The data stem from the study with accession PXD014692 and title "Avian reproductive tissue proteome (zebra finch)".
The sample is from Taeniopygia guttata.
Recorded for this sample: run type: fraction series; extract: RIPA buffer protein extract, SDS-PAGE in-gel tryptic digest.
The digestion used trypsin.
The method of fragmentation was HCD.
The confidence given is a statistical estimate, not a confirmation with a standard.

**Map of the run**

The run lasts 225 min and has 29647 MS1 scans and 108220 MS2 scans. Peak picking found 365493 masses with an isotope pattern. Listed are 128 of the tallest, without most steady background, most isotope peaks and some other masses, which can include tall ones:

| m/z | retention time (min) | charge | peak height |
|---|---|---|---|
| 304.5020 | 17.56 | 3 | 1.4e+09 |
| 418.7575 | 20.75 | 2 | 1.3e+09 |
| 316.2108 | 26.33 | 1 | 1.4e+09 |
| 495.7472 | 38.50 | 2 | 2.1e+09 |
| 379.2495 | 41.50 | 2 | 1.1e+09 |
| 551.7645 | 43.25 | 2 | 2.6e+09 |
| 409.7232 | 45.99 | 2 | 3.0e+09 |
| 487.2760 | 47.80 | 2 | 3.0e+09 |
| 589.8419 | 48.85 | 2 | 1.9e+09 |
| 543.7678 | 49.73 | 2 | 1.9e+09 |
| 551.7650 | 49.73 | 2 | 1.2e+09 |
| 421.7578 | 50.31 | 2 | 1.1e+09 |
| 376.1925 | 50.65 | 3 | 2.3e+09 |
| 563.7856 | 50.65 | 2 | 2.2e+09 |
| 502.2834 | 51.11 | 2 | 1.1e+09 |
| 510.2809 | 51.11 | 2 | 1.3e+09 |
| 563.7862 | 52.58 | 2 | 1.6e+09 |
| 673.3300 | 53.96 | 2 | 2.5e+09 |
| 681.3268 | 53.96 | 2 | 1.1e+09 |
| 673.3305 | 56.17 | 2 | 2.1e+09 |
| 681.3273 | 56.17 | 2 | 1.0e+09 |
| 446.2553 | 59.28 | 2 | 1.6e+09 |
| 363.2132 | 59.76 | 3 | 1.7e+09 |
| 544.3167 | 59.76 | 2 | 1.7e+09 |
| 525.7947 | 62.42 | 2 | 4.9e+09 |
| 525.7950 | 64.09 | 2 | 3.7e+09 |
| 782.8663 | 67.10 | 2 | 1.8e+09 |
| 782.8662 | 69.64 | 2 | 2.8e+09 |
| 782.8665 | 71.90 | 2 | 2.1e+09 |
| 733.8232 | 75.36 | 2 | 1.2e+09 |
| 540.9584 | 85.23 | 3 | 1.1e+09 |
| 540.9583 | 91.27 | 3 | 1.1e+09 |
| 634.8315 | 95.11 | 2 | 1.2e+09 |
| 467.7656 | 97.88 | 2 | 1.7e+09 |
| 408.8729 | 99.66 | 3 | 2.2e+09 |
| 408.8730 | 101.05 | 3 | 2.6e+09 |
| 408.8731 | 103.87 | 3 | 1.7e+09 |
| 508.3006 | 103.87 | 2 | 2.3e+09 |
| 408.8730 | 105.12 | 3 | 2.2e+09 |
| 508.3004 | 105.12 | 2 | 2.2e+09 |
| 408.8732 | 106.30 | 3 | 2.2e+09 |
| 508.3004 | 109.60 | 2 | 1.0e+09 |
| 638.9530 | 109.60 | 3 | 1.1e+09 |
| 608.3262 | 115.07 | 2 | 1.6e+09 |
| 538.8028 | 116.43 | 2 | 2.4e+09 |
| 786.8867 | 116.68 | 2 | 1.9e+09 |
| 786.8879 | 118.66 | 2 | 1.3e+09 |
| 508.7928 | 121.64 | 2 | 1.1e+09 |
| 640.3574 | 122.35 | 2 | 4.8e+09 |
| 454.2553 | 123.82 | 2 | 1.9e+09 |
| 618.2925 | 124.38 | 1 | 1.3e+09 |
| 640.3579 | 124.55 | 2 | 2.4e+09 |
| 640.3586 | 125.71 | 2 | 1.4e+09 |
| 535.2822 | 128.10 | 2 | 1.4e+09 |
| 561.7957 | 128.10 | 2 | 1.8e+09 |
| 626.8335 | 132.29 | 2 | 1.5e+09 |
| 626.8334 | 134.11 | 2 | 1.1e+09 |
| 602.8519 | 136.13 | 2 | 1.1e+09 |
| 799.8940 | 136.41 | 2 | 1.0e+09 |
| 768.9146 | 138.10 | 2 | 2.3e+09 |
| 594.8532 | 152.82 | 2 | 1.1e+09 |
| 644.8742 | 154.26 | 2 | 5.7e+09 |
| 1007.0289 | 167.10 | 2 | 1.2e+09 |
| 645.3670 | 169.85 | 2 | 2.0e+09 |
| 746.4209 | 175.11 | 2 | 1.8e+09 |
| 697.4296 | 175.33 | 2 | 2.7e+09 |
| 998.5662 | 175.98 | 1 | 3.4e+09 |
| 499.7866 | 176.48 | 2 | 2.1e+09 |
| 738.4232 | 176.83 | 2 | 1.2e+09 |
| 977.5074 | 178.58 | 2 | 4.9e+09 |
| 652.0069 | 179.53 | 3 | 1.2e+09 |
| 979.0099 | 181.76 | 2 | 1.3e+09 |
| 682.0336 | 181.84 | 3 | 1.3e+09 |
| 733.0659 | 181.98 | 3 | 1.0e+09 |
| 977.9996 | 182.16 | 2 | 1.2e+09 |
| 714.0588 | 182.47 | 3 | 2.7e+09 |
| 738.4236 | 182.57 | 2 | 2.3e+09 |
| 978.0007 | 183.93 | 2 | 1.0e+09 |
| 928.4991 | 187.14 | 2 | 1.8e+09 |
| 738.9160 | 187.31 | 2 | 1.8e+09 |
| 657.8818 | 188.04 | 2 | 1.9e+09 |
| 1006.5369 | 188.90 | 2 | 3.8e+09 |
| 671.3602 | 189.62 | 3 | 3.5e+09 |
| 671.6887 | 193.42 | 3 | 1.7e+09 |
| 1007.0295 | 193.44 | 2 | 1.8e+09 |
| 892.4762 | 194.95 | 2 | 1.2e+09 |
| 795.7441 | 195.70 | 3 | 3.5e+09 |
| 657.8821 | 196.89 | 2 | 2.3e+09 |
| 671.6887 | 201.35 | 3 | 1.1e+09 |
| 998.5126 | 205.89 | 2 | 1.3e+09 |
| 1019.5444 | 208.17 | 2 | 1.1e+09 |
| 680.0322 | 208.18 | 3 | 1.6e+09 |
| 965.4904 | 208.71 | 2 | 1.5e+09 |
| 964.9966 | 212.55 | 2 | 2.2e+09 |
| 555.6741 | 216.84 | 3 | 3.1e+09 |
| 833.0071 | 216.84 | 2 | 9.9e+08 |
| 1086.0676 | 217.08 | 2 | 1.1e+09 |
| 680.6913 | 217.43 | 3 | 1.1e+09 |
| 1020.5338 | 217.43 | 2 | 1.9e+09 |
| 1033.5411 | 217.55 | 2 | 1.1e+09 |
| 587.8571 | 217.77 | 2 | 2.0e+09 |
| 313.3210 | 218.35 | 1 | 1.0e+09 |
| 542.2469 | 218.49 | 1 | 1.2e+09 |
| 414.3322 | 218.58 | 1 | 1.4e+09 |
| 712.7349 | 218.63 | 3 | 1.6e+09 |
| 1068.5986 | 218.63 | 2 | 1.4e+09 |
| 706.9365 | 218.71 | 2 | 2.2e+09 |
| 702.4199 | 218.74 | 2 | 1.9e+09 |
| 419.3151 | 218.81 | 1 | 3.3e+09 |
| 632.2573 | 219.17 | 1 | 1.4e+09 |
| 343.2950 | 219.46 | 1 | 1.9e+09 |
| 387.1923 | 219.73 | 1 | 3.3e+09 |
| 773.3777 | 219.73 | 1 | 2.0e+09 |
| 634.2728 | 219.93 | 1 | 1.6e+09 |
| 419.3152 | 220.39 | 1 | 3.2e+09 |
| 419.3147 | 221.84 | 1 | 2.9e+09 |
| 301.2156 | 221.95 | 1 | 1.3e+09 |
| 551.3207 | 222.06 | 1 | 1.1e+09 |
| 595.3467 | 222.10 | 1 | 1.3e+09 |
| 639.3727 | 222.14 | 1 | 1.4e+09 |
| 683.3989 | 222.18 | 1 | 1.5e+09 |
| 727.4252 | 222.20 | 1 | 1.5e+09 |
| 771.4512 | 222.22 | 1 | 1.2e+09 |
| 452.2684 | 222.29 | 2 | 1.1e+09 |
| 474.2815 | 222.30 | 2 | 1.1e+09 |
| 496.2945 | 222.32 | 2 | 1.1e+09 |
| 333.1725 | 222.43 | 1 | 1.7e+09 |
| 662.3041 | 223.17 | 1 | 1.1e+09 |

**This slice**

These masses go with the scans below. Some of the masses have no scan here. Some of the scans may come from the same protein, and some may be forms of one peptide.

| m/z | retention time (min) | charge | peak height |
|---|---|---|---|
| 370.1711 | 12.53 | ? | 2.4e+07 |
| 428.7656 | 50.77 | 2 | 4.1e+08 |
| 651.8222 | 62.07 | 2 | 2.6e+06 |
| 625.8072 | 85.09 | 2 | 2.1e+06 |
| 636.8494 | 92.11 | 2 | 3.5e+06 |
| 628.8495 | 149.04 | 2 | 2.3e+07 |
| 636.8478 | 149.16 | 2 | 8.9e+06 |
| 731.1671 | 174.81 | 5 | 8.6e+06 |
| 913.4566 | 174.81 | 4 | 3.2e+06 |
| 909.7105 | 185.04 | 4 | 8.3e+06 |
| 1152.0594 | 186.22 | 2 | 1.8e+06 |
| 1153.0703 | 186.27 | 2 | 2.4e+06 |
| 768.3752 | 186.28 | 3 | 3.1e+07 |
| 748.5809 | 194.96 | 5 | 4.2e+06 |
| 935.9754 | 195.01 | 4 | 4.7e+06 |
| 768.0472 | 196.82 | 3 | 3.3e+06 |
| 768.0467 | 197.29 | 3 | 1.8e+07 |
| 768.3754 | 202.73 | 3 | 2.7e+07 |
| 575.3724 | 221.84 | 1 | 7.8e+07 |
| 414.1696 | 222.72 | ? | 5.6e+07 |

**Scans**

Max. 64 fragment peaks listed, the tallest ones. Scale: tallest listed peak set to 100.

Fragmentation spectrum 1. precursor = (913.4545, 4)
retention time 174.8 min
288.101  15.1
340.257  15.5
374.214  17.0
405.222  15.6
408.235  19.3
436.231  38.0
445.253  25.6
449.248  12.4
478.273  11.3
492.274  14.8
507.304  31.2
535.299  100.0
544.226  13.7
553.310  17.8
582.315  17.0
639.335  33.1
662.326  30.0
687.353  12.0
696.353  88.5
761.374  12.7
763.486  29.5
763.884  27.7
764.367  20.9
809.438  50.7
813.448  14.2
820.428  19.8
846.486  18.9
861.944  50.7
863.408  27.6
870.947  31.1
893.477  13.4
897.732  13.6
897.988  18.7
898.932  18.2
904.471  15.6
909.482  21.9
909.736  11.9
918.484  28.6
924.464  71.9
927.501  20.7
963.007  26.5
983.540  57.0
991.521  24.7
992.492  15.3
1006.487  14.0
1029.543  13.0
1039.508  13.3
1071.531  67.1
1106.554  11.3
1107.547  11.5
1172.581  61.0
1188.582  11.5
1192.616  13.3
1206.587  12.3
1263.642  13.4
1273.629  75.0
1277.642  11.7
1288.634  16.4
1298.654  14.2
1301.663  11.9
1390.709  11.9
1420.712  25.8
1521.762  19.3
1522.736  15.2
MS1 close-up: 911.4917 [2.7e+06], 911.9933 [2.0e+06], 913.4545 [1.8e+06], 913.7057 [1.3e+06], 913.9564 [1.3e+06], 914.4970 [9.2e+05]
Peak annotations: 374.214 y3 | 445.253 y4 | 582.315 y5 | 639.335 y6 | 696.353 y7 | 809.438 y8 | 405.222 y8^2+ | 924.464 y9 | 1071.531 y10 | 1172.581 y11 | 1273.629 y12 | 1420.712 y13 | 1521.762 y14 | 761.374 y14^2+ | 863.408 y16^2+ | 898.932 y17^2+ | 436.231 b4 | 535.299 b5 | 846.486 b8 | 983.540 b9 | 492.274 b9^2+ | 763.884 b14^2+ | 820.428 b15^2+ | 870.947 b16^2+ | 927.501 b17^2+ | 963.007 b18^2+ | 991.521 b19^2+ | 861.944 b16-H2O^2+ | 918.484 b17-H2O^2+ | 1106.554 b21-H2O^2+ | 408.235 a4 | 507.304 a5 | 449.248 internal PTLH | 544.226 internal PTSEE
Shortlist:
1) LGQHVPTLHPTSEELTIAGM(+15.99)TFTTFDLGGHAQAR via the M+1 peak, 0.99
From: small monomeric GTPase (SAR1B, A0A674HIJ7)

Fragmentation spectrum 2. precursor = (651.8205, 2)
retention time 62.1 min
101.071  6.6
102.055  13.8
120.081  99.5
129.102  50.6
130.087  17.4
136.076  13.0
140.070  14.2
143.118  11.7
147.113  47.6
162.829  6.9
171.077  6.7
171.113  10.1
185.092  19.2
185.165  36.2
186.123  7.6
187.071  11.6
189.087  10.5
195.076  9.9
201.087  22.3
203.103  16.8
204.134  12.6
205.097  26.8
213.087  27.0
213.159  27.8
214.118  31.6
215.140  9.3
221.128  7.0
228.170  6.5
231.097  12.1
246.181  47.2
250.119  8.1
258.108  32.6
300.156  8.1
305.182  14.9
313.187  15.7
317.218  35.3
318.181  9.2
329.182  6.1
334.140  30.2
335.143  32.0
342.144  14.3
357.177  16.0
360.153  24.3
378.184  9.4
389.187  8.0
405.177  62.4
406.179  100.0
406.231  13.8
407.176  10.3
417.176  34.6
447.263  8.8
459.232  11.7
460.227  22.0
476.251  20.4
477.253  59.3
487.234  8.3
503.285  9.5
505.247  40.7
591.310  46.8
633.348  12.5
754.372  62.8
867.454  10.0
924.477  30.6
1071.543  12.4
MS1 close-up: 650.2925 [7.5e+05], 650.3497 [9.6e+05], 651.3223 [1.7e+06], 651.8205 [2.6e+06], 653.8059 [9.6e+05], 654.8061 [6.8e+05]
Peak annotations: 147.113 y1 | 204.134 y2 | 305.182 y3 | 406.231 y4 | 591.310 y6 | 754.372 y7 | 867.454 y8 | 924.477 y9 | 1071.543 y10 | 231.097 b2 | 129.102 y1-H2O | 130.087 y1-NH3 | 186.123 y2-H2O | 213.087 b2-H2O | 360.153 b3-H2O | 417.176 b4-H2O | 102.055 a1 | 203.103 a2 | 318.181 internal FGL | 101.071 imm Q | 120.081 imm F | 136.076 imm Y
Shortlist:
1) ETFGLYGQTTGK via the M+1 peak, 0.99
From: small monomeric GTPase (SAR1B, A0A674HIJ7)

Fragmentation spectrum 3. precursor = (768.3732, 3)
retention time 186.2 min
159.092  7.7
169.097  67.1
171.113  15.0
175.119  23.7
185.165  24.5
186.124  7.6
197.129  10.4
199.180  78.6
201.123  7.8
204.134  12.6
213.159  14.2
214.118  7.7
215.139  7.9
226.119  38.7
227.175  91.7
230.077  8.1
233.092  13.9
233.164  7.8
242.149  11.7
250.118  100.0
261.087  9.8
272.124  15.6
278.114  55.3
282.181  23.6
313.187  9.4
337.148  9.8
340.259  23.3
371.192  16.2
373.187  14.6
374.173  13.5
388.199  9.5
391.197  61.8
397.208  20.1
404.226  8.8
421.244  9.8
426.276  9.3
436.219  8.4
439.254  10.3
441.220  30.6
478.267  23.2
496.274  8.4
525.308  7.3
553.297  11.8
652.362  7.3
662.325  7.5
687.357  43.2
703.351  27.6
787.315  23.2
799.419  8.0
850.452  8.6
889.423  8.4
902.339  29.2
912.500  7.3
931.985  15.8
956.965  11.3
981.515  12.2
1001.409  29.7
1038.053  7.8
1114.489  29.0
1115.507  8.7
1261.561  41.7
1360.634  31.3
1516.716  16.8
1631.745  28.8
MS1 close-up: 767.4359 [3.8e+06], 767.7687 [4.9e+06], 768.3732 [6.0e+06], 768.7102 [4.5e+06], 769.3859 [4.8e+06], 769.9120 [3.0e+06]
Peak annotations: 175.119 y1 | 441.220 y3 | 787.315 y6 | 902.339 y7 | 1001.409 y8 | 1114.489 y9 | 1261.561 y10 | 1360.634 y11 | 1516.716 y13 | 1631.745 y14 | 956.965 y17^2+ | 278.114 b2 | 391.197 b3 | 261.087 b2-NH3 | 373.187 b3-H2O | 374.173 b3-NH3 | 250.118 a2 | 169.097 internal PA | 185.165 internal LV-CO | 213.159 internal LV | 272.124 internal N(+0.98)GV | 282.181 internal LPA | 371.192 internal N(+0.98)GVV | 397.208 internal PAIN(+0.98) | 553.297 internal PAIN(+0.98)GV
Shortlist:
1) NYLPAIN(+0.98)GVVFLVDC(+57.02)ADHER, 0.98
From: small monomeric GTPase (SAR1B, A0A674HIJ7)

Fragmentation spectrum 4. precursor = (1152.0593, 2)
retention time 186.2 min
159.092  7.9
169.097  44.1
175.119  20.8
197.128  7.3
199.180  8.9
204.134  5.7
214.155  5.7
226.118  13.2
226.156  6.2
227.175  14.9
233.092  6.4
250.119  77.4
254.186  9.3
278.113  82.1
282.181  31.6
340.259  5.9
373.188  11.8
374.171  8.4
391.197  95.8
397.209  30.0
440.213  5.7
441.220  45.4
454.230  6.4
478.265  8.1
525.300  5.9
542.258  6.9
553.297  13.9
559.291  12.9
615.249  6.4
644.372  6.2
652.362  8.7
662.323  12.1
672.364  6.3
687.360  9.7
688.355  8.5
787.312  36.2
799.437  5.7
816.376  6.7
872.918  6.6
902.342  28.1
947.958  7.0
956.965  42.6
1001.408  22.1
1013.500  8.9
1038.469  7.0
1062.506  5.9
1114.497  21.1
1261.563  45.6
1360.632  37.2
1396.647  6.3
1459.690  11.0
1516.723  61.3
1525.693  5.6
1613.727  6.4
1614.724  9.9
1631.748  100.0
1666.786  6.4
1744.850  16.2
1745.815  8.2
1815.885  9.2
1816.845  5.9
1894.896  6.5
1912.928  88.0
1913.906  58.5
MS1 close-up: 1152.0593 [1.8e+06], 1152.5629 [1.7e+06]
Same neutral mass as scan 3, at another charge and at about the same time. The peaks in common include that scan's y7, y8, y9, y10, y11, y13, y14 and y17^2+.
Peak annotations: 175.119 y1 | 441.220 y3 | 787.312 y6 | 902.342 y7 | 1001.408 y8 | 1114.497 y9 | 1261.563 y10 | 1360.632 y11 | 1459.690 y12 | 1516.723 y13 | 1631.748 y14 | 816.376 y14^2+ | 1744.850 y15 | 872.918 y15^2+ | 1815.885 y16 | 1912.928 y17 | 956.965 y17^2+ | 1013.500 y18^2+ | 278.113 b2 | 391.197 b3 | 559.291 b5 | 672.364 b6 | 1613.727 y14-H2O | 1614.724 y14-NH3 | 1894.896 y17-H2O | 947.958 y17-H2O^2+ | 373.188 b3-H2O | 374.171 b3-NH3 | 542.258 b5-NH3 | 250.119 a2 | 644.372 a6 | 169.097 internal PA | 282.181 internal LPA | 397.209 internal PAIN(+0.98) | 454.230 internal PAIN(+0.98)G | 553.297 internal PAIN(+0.98)GV
Shortlist:
1) NYLPAIN(+0.98)GVVFLVDC(+57.02)ADHER, 0.99
From: small monomeric GTPase (SAR1B, A0A674HIJ7)

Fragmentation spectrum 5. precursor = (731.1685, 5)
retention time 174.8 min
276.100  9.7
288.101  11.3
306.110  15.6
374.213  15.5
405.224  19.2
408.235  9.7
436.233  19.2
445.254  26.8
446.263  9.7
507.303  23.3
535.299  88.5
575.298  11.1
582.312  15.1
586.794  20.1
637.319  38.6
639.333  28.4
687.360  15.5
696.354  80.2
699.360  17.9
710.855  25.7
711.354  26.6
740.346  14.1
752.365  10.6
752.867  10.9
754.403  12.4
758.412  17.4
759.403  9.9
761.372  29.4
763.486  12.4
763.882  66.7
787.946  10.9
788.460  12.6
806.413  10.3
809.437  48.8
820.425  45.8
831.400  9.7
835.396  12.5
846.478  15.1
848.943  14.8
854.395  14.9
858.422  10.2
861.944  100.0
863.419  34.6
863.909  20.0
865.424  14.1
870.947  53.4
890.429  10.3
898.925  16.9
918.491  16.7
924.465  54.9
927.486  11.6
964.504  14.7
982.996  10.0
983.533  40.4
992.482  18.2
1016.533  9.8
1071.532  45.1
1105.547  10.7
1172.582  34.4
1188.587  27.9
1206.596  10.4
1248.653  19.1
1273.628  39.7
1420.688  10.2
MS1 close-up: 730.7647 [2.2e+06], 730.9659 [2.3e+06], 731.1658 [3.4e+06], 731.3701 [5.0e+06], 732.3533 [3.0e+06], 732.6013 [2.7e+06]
Peak annotations: 374.213 y3 | 445.254 y4 | 582.312 y5 | 639.333 y6 | 696.354 y7 | 809.437 y8 | 405.224 y8^2+ | 924.465 y9 | 1071.532 y10 | 1172.582 y11 | 586.794 y11^2+ | 1273.628 y12 | 637.319 y12^2+ | 1420.688 y13 | 710.855 y13^2+ | 761.372 y14^2+ | 898.925 y17^2+ | 436.233 b4 | 535.299 b5 | 846.478 b8 | 983.533 b9 | 699.360 b13^2+ | 763.882 b14^2+ | 820.425 b15^2+ | 870.947 b16^2+ | 927.486 b17^2+ | 752.365 y14-H2O^2+ | 752.867 y14-NH3^2+ | 854.395 y16-H2O^2+ | 861.944 b16-H2O^2+ | 918.491 b17-H2O^2+ | 982.996 b19-NH3^2+ | 408.235 a4 | 507.303 a5 | 276.100 internal AGM(+15.99) | 288.101 internal GM(+15.99)T-H2O | 306.110 internal GM(+15.99)T | 711.354 y13^2+ isotope
Shortlist:
1) LGQHVPTLHPTSEELTIAGM(+15.99)TFTTFDLGGHAQAR via the M+2 peak, 0.99
From: small monomeric GTPase (SAR1B, A0A674HIJ7)

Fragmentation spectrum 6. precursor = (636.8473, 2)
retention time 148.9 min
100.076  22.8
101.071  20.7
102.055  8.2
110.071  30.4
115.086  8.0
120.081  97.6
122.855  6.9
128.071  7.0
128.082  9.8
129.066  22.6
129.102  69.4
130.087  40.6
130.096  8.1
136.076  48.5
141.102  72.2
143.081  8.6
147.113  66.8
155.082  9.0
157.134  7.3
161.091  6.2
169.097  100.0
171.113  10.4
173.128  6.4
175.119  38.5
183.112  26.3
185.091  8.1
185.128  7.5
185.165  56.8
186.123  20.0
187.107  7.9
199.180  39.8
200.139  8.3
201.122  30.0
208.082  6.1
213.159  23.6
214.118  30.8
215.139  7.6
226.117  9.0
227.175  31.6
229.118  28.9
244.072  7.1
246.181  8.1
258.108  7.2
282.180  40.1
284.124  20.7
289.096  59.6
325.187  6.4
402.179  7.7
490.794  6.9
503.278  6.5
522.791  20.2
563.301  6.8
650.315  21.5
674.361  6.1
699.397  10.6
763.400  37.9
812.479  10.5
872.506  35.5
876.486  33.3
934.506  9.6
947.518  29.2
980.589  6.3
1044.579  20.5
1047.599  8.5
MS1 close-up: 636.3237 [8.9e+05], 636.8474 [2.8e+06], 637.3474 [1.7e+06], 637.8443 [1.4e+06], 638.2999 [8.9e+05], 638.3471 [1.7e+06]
Peak annotations: 147.113 y1 | 246.181 y2 | 503.278 y4 | 650.315 y5 | 763.400 y6 | 876.486 y7 | 947.518 y8 | 1044.579 y9 | 522.791 y9^2+ | 229.118 b2 | 129.102 y1-H2O | 130.087 y1-NH3 | 699.397 y6-CH4SO | 490.794 y9-CH4SO^2+ | 201.122 a2 | 282.180 internal PAL | 284.124 internal DPA | 101.071 imm Q | 102.055 imm E
Shortlist:
1) LDPALIM(+15.99)EQVK, 0.99
From: Translocase of inner mitochondrial membrane 13 (TIMM13, A0A674GTT5)

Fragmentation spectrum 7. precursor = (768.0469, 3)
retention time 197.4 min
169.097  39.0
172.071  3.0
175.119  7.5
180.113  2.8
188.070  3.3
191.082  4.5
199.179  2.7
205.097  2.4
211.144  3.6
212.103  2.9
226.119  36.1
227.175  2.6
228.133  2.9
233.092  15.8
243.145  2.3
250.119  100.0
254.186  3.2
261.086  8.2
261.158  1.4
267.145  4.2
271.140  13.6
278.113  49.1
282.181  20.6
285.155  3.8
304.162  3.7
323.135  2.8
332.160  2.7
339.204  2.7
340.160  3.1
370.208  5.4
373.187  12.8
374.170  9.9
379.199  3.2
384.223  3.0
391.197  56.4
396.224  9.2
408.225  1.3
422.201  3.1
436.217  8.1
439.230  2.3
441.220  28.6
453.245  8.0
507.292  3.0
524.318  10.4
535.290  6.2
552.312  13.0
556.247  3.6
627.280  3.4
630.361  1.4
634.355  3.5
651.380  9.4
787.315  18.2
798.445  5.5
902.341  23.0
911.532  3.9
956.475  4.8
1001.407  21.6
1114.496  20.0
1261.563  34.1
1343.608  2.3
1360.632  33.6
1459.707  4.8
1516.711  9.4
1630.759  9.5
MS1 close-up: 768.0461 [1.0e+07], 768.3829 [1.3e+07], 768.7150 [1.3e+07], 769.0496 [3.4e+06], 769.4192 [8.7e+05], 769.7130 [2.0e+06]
Against scan 3, the neutral mass is about 0.98 Da lighter. The peaks in common include scan 3's y3, y6, y7, y8, y9, y10, y11 and y13. Shifted by that mass, divided by the ion's charge: that scan's y14 to 1630.759, y17^2+ to 956.475.
Peak annotations: 175.119 y1 | 304.162 y2 | 441.220 y3 | 556.247 y4 | 627.280 y5 | 787.315 y6 | 902.341 y7 | 1001.407 y8 | 1114.496 y9 | 1261.563 y10 | 1360.632 y11 | 1459.707 y12 | 1516.711 y13 | 1630.759 y14 | 956.475 y17^2+ | 278.113 b2 | 391.197 b3 | 1343.608 y11-NH3 | 261.086 b2-NH3 | 373.187 b3-H2O | 374.170 b3-NH3 | 250.119 a2 | 169.097 internal PA | 172.071 internal NG | 211.144 internal LP | 228.133 internal IN | 261.158 internal FL | 271.140 internal NGV | 282.181 internal LPA | 285.155 internal ING | 370.208 internal NGVV | 384.223 internal INGV | 396.224 internal PAIN | 453.245 internal PAING | 552.312 internal PAINGV
Shortlist:
1) NYLPAINGVVFLVDC(+57.02)ADHER, 0.99
From: small monomeric GTPase (SAR1B, A0A674HIJ7)

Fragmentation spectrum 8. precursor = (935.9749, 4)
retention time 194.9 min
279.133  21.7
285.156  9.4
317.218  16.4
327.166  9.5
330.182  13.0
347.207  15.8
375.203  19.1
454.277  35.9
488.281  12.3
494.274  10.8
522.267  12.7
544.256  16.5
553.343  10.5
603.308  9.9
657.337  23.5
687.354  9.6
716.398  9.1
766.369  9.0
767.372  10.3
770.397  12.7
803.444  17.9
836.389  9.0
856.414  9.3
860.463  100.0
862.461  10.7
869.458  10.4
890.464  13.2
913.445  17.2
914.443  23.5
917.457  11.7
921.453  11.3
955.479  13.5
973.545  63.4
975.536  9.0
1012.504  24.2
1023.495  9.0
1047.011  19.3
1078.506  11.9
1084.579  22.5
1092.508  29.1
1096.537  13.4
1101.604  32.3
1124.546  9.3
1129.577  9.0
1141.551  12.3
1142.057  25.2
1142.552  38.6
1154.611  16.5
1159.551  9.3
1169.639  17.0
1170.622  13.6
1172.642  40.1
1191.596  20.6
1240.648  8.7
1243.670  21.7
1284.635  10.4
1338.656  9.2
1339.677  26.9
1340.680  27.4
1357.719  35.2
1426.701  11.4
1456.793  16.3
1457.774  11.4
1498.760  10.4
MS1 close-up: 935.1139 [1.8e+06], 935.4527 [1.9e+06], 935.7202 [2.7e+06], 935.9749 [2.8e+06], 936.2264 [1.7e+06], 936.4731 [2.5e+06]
Peak annotations: 317.218 y3 | 454.277 y4 | 553.343 y5 | 716.398 y6 | 803.444 y7 | 860.463 y8 | 973.545 y9 | 1101.604 y10 | 1172.642 y11 | 1243.670 y12 | 1357.719 y13 | 1456.793 y14 | 375.203 b4 | 522.267 b5 | 869.458 b8 | 1154.611 b11 | 890.464 b16^2+ | 1012.504 b18^2+ | 1092.508 b19^2+ | 1142.057 b20^2+ | 1191.596 b21^2+ | 856.414 b23^3+ | 1141.551 b31^3+ | 1084.579 y10-NH3 | 1340.680 y13-NH3 | 1284.635 y23-NH3^2+ | 1426.701 y26-H2O^2+ | 347.207 a4 | 494.274 a5 | 285.156 internal VNA | 1142.552 b20^2+ isotope
Shortlist:
1) GVAFFPLHIGDHVFIEEDC(+57.02)VVNAAQIGSYVHIGK via the M+2 peak, 0.98
From: Dynactin subunit 5 (DCTN5, H0Z6V2)

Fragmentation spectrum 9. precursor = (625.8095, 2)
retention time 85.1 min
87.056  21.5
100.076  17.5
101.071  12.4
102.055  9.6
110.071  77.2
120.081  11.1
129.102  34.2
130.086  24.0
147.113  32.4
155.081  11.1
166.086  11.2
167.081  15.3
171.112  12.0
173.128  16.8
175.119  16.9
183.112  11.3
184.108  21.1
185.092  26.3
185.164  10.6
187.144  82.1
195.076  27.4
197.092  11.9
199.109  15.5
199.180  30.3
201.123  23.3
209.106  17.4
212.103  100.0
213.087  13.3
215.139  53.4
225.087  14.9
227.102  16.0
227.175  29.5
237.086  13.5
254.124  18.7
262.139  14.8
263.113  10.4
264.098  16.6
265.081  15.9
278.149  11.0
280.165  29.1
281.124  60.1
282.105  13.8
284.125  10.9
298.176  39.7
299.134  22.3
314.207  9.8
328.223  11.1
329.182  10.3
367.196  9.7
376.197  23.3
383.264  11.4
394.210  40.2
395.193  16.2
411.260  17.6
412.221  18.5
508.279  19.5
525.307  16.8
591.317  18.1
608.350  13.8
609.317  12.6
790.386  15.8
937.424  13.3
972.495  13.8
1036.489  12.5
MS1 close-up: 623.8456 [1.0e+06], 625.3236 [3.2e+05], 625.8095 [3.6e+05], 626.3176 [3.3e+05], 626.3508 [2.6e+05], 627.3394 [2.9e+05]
Peak annotations: 175.119 y1 | 790.386 y6 | 937.424 y7 | 1036.489 y8 | 215.139 b2 | 314.207 b3 | 972.495 y8-CH4SO | 187.144 a2 | 87.056 imm N
Shortlist:
1) TIVM(+15.99)NDC(+57.02)IIR, 0.90
From: Dynactin subunit 5 (DCTN5, H0Z6V2)

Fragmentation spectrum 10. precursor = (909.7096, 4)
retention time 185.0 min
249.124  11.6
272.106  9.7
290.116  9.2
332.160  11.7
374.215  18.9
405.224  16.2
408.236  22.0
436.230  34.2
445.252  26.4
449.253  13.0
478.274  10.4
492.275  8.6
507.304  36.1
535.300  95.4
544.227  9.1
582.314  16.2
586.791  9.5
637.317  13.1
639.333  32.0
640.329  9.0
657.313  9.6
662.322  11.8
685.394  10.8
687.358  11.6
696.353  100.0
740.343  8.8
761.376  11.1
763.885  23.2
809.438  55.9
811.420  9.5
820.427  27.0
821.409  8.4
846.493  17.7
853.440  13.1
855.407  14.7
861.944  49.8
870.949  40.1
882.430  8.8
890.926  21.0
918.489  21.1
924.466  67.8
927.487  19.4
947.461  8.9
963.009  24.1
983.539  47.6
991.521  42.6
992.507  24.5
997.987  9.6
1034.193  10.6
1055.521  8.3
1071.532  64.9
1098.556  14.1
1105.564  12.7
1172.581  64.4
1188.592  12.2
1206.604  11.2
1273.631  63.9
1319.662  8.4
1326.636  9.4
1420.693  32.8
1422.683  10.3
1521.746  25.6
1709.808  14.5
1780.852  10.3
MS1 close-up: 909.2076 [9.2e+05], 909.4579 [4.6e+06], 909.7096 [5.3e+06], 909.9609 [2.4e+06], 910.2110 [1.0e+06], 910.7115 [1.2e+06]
Peak annotations: 374.215 y3 | 445.252 y4 | 582.314 y5 | 639.333 y6 | 696.353 y7 | 809.438 y8 | 405.224 y8^2+ | 924.466 y9 | 1071.532 y10 | 1172.581 y11 | 586.791 y11^2+ | 1273.631 y12 | 637.317 y12^2+ | 1420.693 y13 | 1521.746 y14 | 761.376 y14^2+ | 1709.808 y16 | 855.407 y16^2+ | 1780.852 y17 | 890.926 y17^2+ | 947.461 y18^2+ | 997.987 y19^2+ | 436.230 b4 | 535.300 b5 | 983.539 b9 | 492.275 b9^2+ | 763.885 b14^2+ | 820.427 b15^2+ | 870.949 b16^2+ | 927.487 b17^2+ | 963.009 b18^2+ | 991.521 b19^2+ | 811.420 b15-H2O^2+ | 861.944 b16-H2O^2+ | 918.489 b17-H2O^2+ | 1098.556 b21-H2O^2+ | 408.236 a4 | 507.304 a5 | 249.124 internal TF | 272.106 internal GMT-H2O | 290.116 internal GMT | 449.253 internal PTLH | 544.227 internal PTSEE | 657.313 internal PTSEEL
Shortlist:
1) LGQHVPTLHPTSEELTIAGMTFTTFDLGGHAQAR via the M+2 peak, 0.99
From: small monomeric GTPase (SAR1B, A0A674HIJ7)

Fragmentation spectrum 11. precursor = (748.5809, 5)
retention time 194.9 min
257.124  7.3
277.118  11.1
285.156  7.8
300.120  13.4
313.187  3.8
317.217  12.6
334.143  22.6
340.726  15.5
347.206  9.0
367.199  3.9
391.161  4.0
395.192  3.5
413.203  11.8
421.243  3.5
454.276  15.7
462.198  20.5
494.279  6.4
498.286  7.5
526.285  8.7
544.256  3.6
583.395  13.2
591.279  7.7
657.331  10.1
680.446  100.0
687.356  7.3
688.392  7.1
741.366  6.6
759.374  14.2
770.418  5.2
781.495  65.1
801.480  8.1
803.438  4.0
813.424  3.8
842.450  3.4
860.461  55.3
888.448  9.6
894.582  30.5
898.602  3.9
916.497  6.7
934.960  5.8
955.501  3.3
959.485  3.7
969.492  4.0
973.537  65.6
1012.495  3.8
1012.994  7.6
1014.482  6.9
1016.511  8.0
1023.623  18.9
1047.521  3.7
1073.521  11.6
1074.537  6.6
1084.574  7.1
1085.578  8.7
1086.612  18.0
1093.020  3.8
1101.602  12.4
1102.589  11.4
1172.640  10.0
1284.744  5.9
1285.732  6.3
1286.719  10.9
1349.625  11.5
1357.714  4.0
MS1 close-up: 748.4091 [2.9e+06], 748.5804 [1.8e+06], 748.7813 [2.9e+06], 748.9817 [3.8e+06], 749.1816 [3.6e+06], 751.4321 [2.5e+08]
Peak annotations: 317.217 y3 | 454.276 y4 | 803.438 y7 | 860.461 y8 | 973.537 y9 | 1101.602 y10 | 1172.640 y11 | 1357.714 y13 | 1012.495 b18^2+ | 842.450 y8-H2O | 1084.574 y10-NH3 | 1093.020 y20-NH3^2+ | 257.124 internal NAA | 285.156 internal VNA | 313.187 internal VVN | 1012.994 b18^2+ isotope | 1085.578 y10-NH3 isotope
Shortlist:
1) GVAFFPLHIGDHVFIEEDC(+57.02)VVNAAQIGSYVHIGK, 0.90
From: Dynactin subunit 5 (DCTN5, H0Z6V2)

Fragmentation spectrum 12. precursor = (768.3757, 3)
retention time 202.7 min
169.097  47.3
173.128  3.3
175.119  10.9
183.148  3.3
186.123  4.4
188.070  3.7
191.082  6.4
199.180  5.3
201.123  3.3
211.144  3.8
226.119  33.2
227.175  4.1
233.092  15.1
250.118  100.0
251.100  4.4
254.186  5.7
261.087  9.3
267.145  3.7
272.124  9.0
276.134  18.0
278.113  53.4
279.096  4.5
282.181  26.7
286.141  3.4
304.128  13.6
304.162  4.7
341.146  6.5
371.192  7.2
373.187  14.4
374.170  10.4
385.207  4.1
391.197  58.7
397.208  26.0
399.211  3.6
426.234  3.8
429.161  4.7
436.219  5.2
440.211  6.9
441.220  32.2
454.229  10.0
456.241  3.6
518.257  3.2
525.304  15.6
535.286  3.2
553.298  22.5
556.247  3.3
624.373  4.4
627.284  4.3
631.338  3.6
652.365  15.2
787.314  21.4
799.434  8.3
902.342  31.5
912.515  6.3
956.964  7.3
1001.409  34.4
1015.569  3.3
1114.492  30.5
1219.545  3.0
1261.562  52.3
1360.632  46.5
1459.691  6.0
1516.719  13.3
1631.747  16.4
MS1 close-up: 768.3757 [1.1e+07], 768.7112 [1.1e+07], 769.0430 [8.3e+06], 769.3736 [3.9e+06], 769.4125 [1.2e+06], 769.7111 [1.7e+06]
The same neutral mass as scan 4, at another charge, but 16 min later. The peaks in common include that scan's y8, y9, y10, y11, y12, y13, y14 and y17^2+.
Peak annotations: 175.119 y1 | 304.162 y2 | 441.220 y3 | 556.247 y4 | 627.284 y5 | 787.314 y6 | 902.342 y7 | 1001.409 y8 | 1114.492 y9 | 1261.562 y10 | 1360.632 y11 | 1459.691 y12 | 1516.719 y13 | 1631.747 y14 | 956.964 y17^2+ | 278.113 b2 | 391.197 b3 | 261.087 b2-NH3 | 373.187 b3-H2O | 374.170 b3-NH3 | 250.118 a2 | 169.097 internal PA | 183.148 internal LP-CO | 211.144 internal LP | 272.124 internal N(+0.98)GV | 282.181 internal LPA | 286.141 internal IN(+0.98)G | 371.192 internal N(+0.98)GVV | 385.207 internal IN(+0.98)GV | 397.208 internal PAIN(+0.98) | 454.229 internal PAIN(+0.98)G | 553.298 internal PAIN(+0.98)GV
Shortlist:
1) NYLPAIN(+0.98)GVVFLVDC(+57.02)ADHER, 0.98
From: small monomeric GTPase (SAR1B, A0A674HIJ7)

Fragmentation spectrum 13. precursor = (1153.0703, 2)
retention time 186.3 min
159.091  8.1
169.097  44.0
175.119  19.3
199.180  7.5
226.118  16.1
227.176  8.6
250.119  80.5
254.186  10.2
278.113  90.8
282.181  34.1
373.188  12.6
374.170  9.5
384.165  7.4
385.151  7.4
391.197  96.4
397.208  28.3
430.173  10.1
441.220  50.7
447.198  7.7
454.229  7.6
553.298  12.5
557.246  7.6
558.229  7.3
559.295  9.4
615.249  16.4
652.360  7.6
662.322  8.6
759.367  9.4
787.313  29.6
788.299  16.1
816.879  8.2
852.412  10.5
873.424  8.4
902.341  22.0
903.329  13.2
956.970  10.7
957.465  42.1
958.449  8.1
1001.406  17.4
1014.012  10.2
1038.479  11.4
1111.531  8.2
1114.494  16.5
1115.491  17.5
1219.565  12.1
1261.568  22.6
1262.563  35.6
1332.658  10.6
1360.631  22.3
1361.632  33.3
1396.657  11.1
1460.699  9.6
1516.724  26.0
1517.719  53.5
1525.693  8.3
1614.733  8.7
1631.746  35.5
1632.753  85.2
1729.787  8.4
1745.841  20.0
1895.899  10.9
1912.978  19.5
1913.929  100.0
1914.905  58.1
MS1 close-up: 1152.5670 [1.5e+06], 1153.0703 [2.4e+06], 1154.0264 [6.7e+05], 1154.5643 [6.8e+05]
Peak annotations: 175.119 y1 | 441.220 y3 | 787.313 y6 | 902.341 y7 | 1001.406 y8 | 1114.494 y9 | 1261.568 y10 | 1360.631 y11 | 1516.724 y13 | 1631.746 y14 | 956.970 y17^2+ | 278.113 b2 | 391.197 b3 | 1614.733 y14-NH3 | 1895.899 y17-NH3 | 373.188 b3-H2O | 374.170 b3-NH3 | 250.119 a2 | 169.097 internal PA | 282.181 internal LPA | 397.208 internal PAIN(+0.98) | 454.229 internal PAIN(+0.98)G | 553.298 internal PAIN(+0.98)GV | 957.465 y17^2+ isotope | 1115.491 y9 isotope | 1262.563 y10 isotope | 1361.632 y11 isotope | 1517.719 y13 isotope | 1632.753 y14 isotope
Shortlist:
1) NYLPAIN(+0.98)GVVFLVDC(+57.02)ADHER via the M+2 peak, 0.90
From: small monomeric GTPase (SAR1B, A0A674HIJ7)

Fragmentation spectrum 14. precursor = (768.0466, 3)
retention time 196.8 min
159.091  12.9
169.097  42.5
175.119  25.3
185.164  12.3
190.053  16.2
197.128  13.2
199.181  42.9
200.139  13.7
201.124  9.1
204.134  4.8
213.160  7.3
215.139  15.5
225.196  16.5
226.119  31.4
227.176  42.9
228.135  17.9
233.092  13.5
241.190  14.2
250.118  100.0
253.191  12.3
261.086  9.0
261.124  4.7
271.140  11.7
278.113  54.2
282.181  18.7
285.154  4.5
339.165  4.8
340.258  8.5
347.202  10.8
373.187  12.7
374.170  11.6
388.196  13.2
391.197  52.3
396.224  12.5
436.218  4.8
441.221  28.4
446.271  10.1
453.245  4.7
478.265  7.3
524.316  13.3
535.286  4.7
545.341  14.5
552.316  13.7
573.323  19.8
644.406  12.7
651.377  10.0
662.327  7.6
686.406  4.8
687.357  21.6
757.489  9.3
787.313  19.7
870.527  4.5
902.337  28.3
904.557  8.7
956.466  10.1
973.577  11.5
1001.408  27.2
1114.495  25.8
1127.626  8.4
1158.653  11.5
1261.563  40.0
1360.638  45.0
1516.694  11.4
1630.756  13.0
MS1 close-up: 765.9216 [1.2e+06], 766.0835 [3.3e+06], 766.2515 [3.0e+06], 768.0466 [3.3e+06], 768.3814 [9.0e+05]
Same precursor as scan 7. The peaks in common include scan 7's y6, y7, y8, y9, y10, y11, y14 and y17^2+.
Peak annotations: 175.119 y1 | 441.221 y3 | 787.313 y6 | 902.337 y7 | 1001.408 y8 | 1114.495 y9 | 1261.563 y10 | 1360.638 y11 | 1630.756 y14 | 956.466 y17^2+ | 278.113 b2 | 391.197 b3 | 261.086 b2-NH3 | 373.187 b3-H2O | 374.170 b3-NH3 | 250.118 a2 | 169.097 internal PA | 185.164 internal LV-CO | 200.139 internal IN-CO | 213.160 internal LV | 228.135 internal IN | 271.140 internal NGV | 282.181 internal LPA | 285.154 internal ING | 396.224 internal PAIN | 453.245 internal PAING | 552.316 internal PAINGV
Shortlist:
1) NYLPAINGVVFLVDC(+57.02)ADHER, 0.99
From: small monomeric GTPase (SAR1B, A0A674HIJ7)

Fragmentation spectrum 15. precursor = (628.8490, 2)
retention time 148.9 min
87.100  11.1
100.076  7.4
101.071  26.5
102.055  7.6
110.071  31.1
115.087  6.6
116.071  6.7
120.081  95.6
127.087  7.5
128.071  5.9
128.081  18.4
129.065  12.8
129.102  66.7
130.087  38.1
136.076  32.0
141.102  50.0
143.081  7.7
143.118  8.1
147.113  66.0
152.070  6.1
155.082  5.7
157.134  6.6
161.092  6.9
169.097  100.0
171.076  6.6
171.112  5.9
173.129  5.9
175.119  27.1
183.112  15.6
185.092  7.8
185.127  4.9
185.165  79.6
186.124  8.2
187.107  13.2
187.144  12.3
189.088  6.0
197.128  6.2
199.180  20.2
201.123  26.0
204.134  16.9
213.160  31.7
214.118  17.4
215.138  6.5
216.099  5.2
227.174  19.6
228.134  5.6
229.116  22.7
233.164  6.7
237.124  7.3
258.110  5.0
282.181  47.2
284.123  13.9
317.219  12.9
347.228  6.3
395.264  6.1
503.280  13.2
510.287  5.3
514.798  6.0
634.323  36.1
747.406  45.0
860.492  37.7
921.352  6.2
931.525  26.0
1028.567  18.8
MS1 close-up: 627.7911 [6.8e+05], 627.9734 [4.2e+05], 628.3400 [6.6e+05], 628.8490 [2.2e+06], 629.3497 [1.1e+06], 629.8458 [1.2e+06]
Against scan 6, this peptide measures about 16.00 Da lighter. The peaks in common include scan 6's b2, y1 and y4. Shifted by that mass: scan 6's y5 to 634.323, y6 to 747.406, y7 to 860.492, y8 to 931.525, y9 to 1028.567.
Peak annotations: 147.113 y1 | 503.280 y4 | 634.323 y5 | 747.406 y6 | 860.492 y7 | 931.525 y8 | 1028.567 y9 | 514.798 y9^2+ | 229.116 b2 | 510.287 b5 | 129.102 y1-H2O | 130.087 y1-NH3 | 201.123 a2 | 282.181 internal PAL | 284.123 internal DPA | 395.264 internal PALI | 101.071 imm Q | 102.055 imm E
Shortlist:
1) LDPALIMEQVK, 0.99
From: Translocase of inner mitochondrial membrane 13 (TIMM13, A0A674GTT5)

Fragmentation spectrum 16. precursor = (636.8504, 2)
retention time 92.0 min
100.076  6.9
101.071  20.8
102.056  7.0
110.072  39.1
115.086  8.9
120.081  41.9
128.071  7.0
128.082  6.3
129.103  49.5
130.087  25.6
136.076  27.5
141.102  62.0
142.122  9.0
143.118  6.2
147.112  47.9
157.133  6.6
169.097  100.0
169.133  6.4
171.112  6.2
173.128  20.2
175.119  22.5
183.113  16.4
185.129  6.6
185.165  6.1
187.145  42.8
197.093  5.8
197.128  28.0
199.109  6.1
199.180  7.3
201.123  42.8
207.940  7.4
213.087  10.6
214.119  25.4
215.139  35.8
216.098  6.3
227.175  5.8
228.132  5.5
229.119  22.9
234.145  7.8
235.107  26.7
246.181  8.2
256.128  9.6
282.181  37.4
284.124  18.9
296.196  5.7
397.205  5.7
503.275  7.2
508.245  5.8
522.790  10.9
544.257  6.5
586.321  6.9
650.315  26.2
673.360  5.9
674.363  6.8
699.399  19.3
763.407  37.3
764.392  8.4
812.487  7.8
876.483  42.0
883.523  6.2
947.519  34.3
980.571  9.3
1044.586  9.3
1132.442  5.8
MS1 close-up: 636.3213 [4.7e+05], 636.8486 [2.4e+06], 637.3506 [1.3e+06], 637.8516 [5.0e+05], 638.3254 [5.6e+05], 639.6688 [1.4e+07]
The same precursor as scan 6, but 57 min earlier. The peaks in common include that scan's y1, y2, y4, y5, y6, y7, y8 and y9^2+.
Peak annotations: 147.112 y1 | 246.181 y2 | 503.275 y4 | 650.315 y5 | 763.407 y6 | 876.483 y7 | 947.519 y8 | 522.790 y9^2+ | 229.119 b2 | 397.205 b4 | 129.103 y1-H2O | 130.087 y1-NH3 | 586.321 y5-CH4SO | 699.399 y6-CH4SO | 812.487 y7-CH4SO | 883.523 y8-CH4SO | 980.571 y9-CH4SO | 201.123 a2 | 282.181 internal PAL | 284.124 internal DPA | 101.071 imm Q | 102.056 imm E
Shortlist:
1) LDPALIM(+15.99)EQVK, 0.99
From: Translocase of inner mitochondrial membrane 13 (TIMM13, A0A674GTT5)

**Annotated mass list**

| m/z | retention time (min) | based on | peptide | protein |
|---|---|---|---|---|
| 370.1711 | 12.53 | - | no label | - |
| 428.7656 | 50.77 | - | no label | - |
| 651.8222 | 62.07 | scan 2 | ETFGLYGQTTGK via the M+1 peak | SAR1B |
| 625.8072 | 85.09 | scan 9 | TIVM(+15.99)NDC(+57.02)IIR | DCTN5 |
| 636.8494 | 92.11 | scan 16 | LDPALIM(+15.99)EQVK | TIMM13 |
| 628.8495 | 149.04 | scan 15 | LDPALIMEQVK | TIMM13 |
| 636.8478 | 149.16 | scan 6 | LDPALIM(+15.99)EQVK | TIMM13 |
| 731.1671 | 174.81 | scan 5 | LGQHVPTLHPTSEELTIAGM(+15.99)TFTTFDLGGHAQAR via the M+2 peak | SAR1B |
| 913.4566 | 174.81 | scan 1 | LGQHVPTLHPTSEELTIAGM(+15.99)TFTTFDLGGHAQAR via the M+1 peak | SAR1B |
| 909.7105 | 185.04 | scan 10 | LGQHVPTLHPTSEELTIAGMTFTTFDLGGHAQAR via the M+2 peak | SAR1B |
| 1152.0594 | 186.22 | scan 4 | NYLPAIN(+0.98)GVVFLVDC(+57.02)ADHER | SAR1B |
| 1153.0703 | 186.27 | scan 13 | NYLPAIN(+0.98)GVVFLVDC(+57.02)ADHER via the M+2 peak | SAR1B |
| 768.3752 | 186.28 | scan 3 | NYLPAIN(+0.98)GVVFLVDC(+57.02)ADHER | SAR1B |
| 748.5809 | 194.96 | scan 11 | GVAFFPLHIGDHVFIEEDC(+57.02)VVNAAQIGSYVHIGK | DCTN5 |
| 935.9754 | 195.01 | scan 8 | GVAFFPLHIGDHVFIEEDC(+57.02)VVNAAQIGSYVHIGK via the M+2 peak | DCTN5 |
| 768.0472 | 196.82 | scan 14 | NYLPAINGVVFLVDC(+57.02)ADHER | SAR1B |
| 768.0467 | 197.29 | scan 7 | NYLPAINGVVFLVDC(+57.02)ADHER | SAR1B |
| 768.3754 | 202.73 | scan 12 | NYLPAIN(+0.98)GVVFLVDC(+57.02)ADHER | SAR1B |
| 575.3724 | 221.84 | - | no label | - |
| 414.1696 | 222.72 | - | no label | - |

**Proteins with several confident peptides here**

- Scans 1, 2, 3, 4, 5, 7, 10, 12, 13 and 14: 3 peptides of small monomeric GTPase (SAR1B, A0A674HIJ7). These scans cover residues 49-82, 87-106 and 148-159 of its 197 residues.
- Scans 8, 9 and 11: 2 peptides of Dynactin subunit 5 (DCTN5, H0Z6V2). These scans cover residues 377-386 and 416-449 of its 524 residues.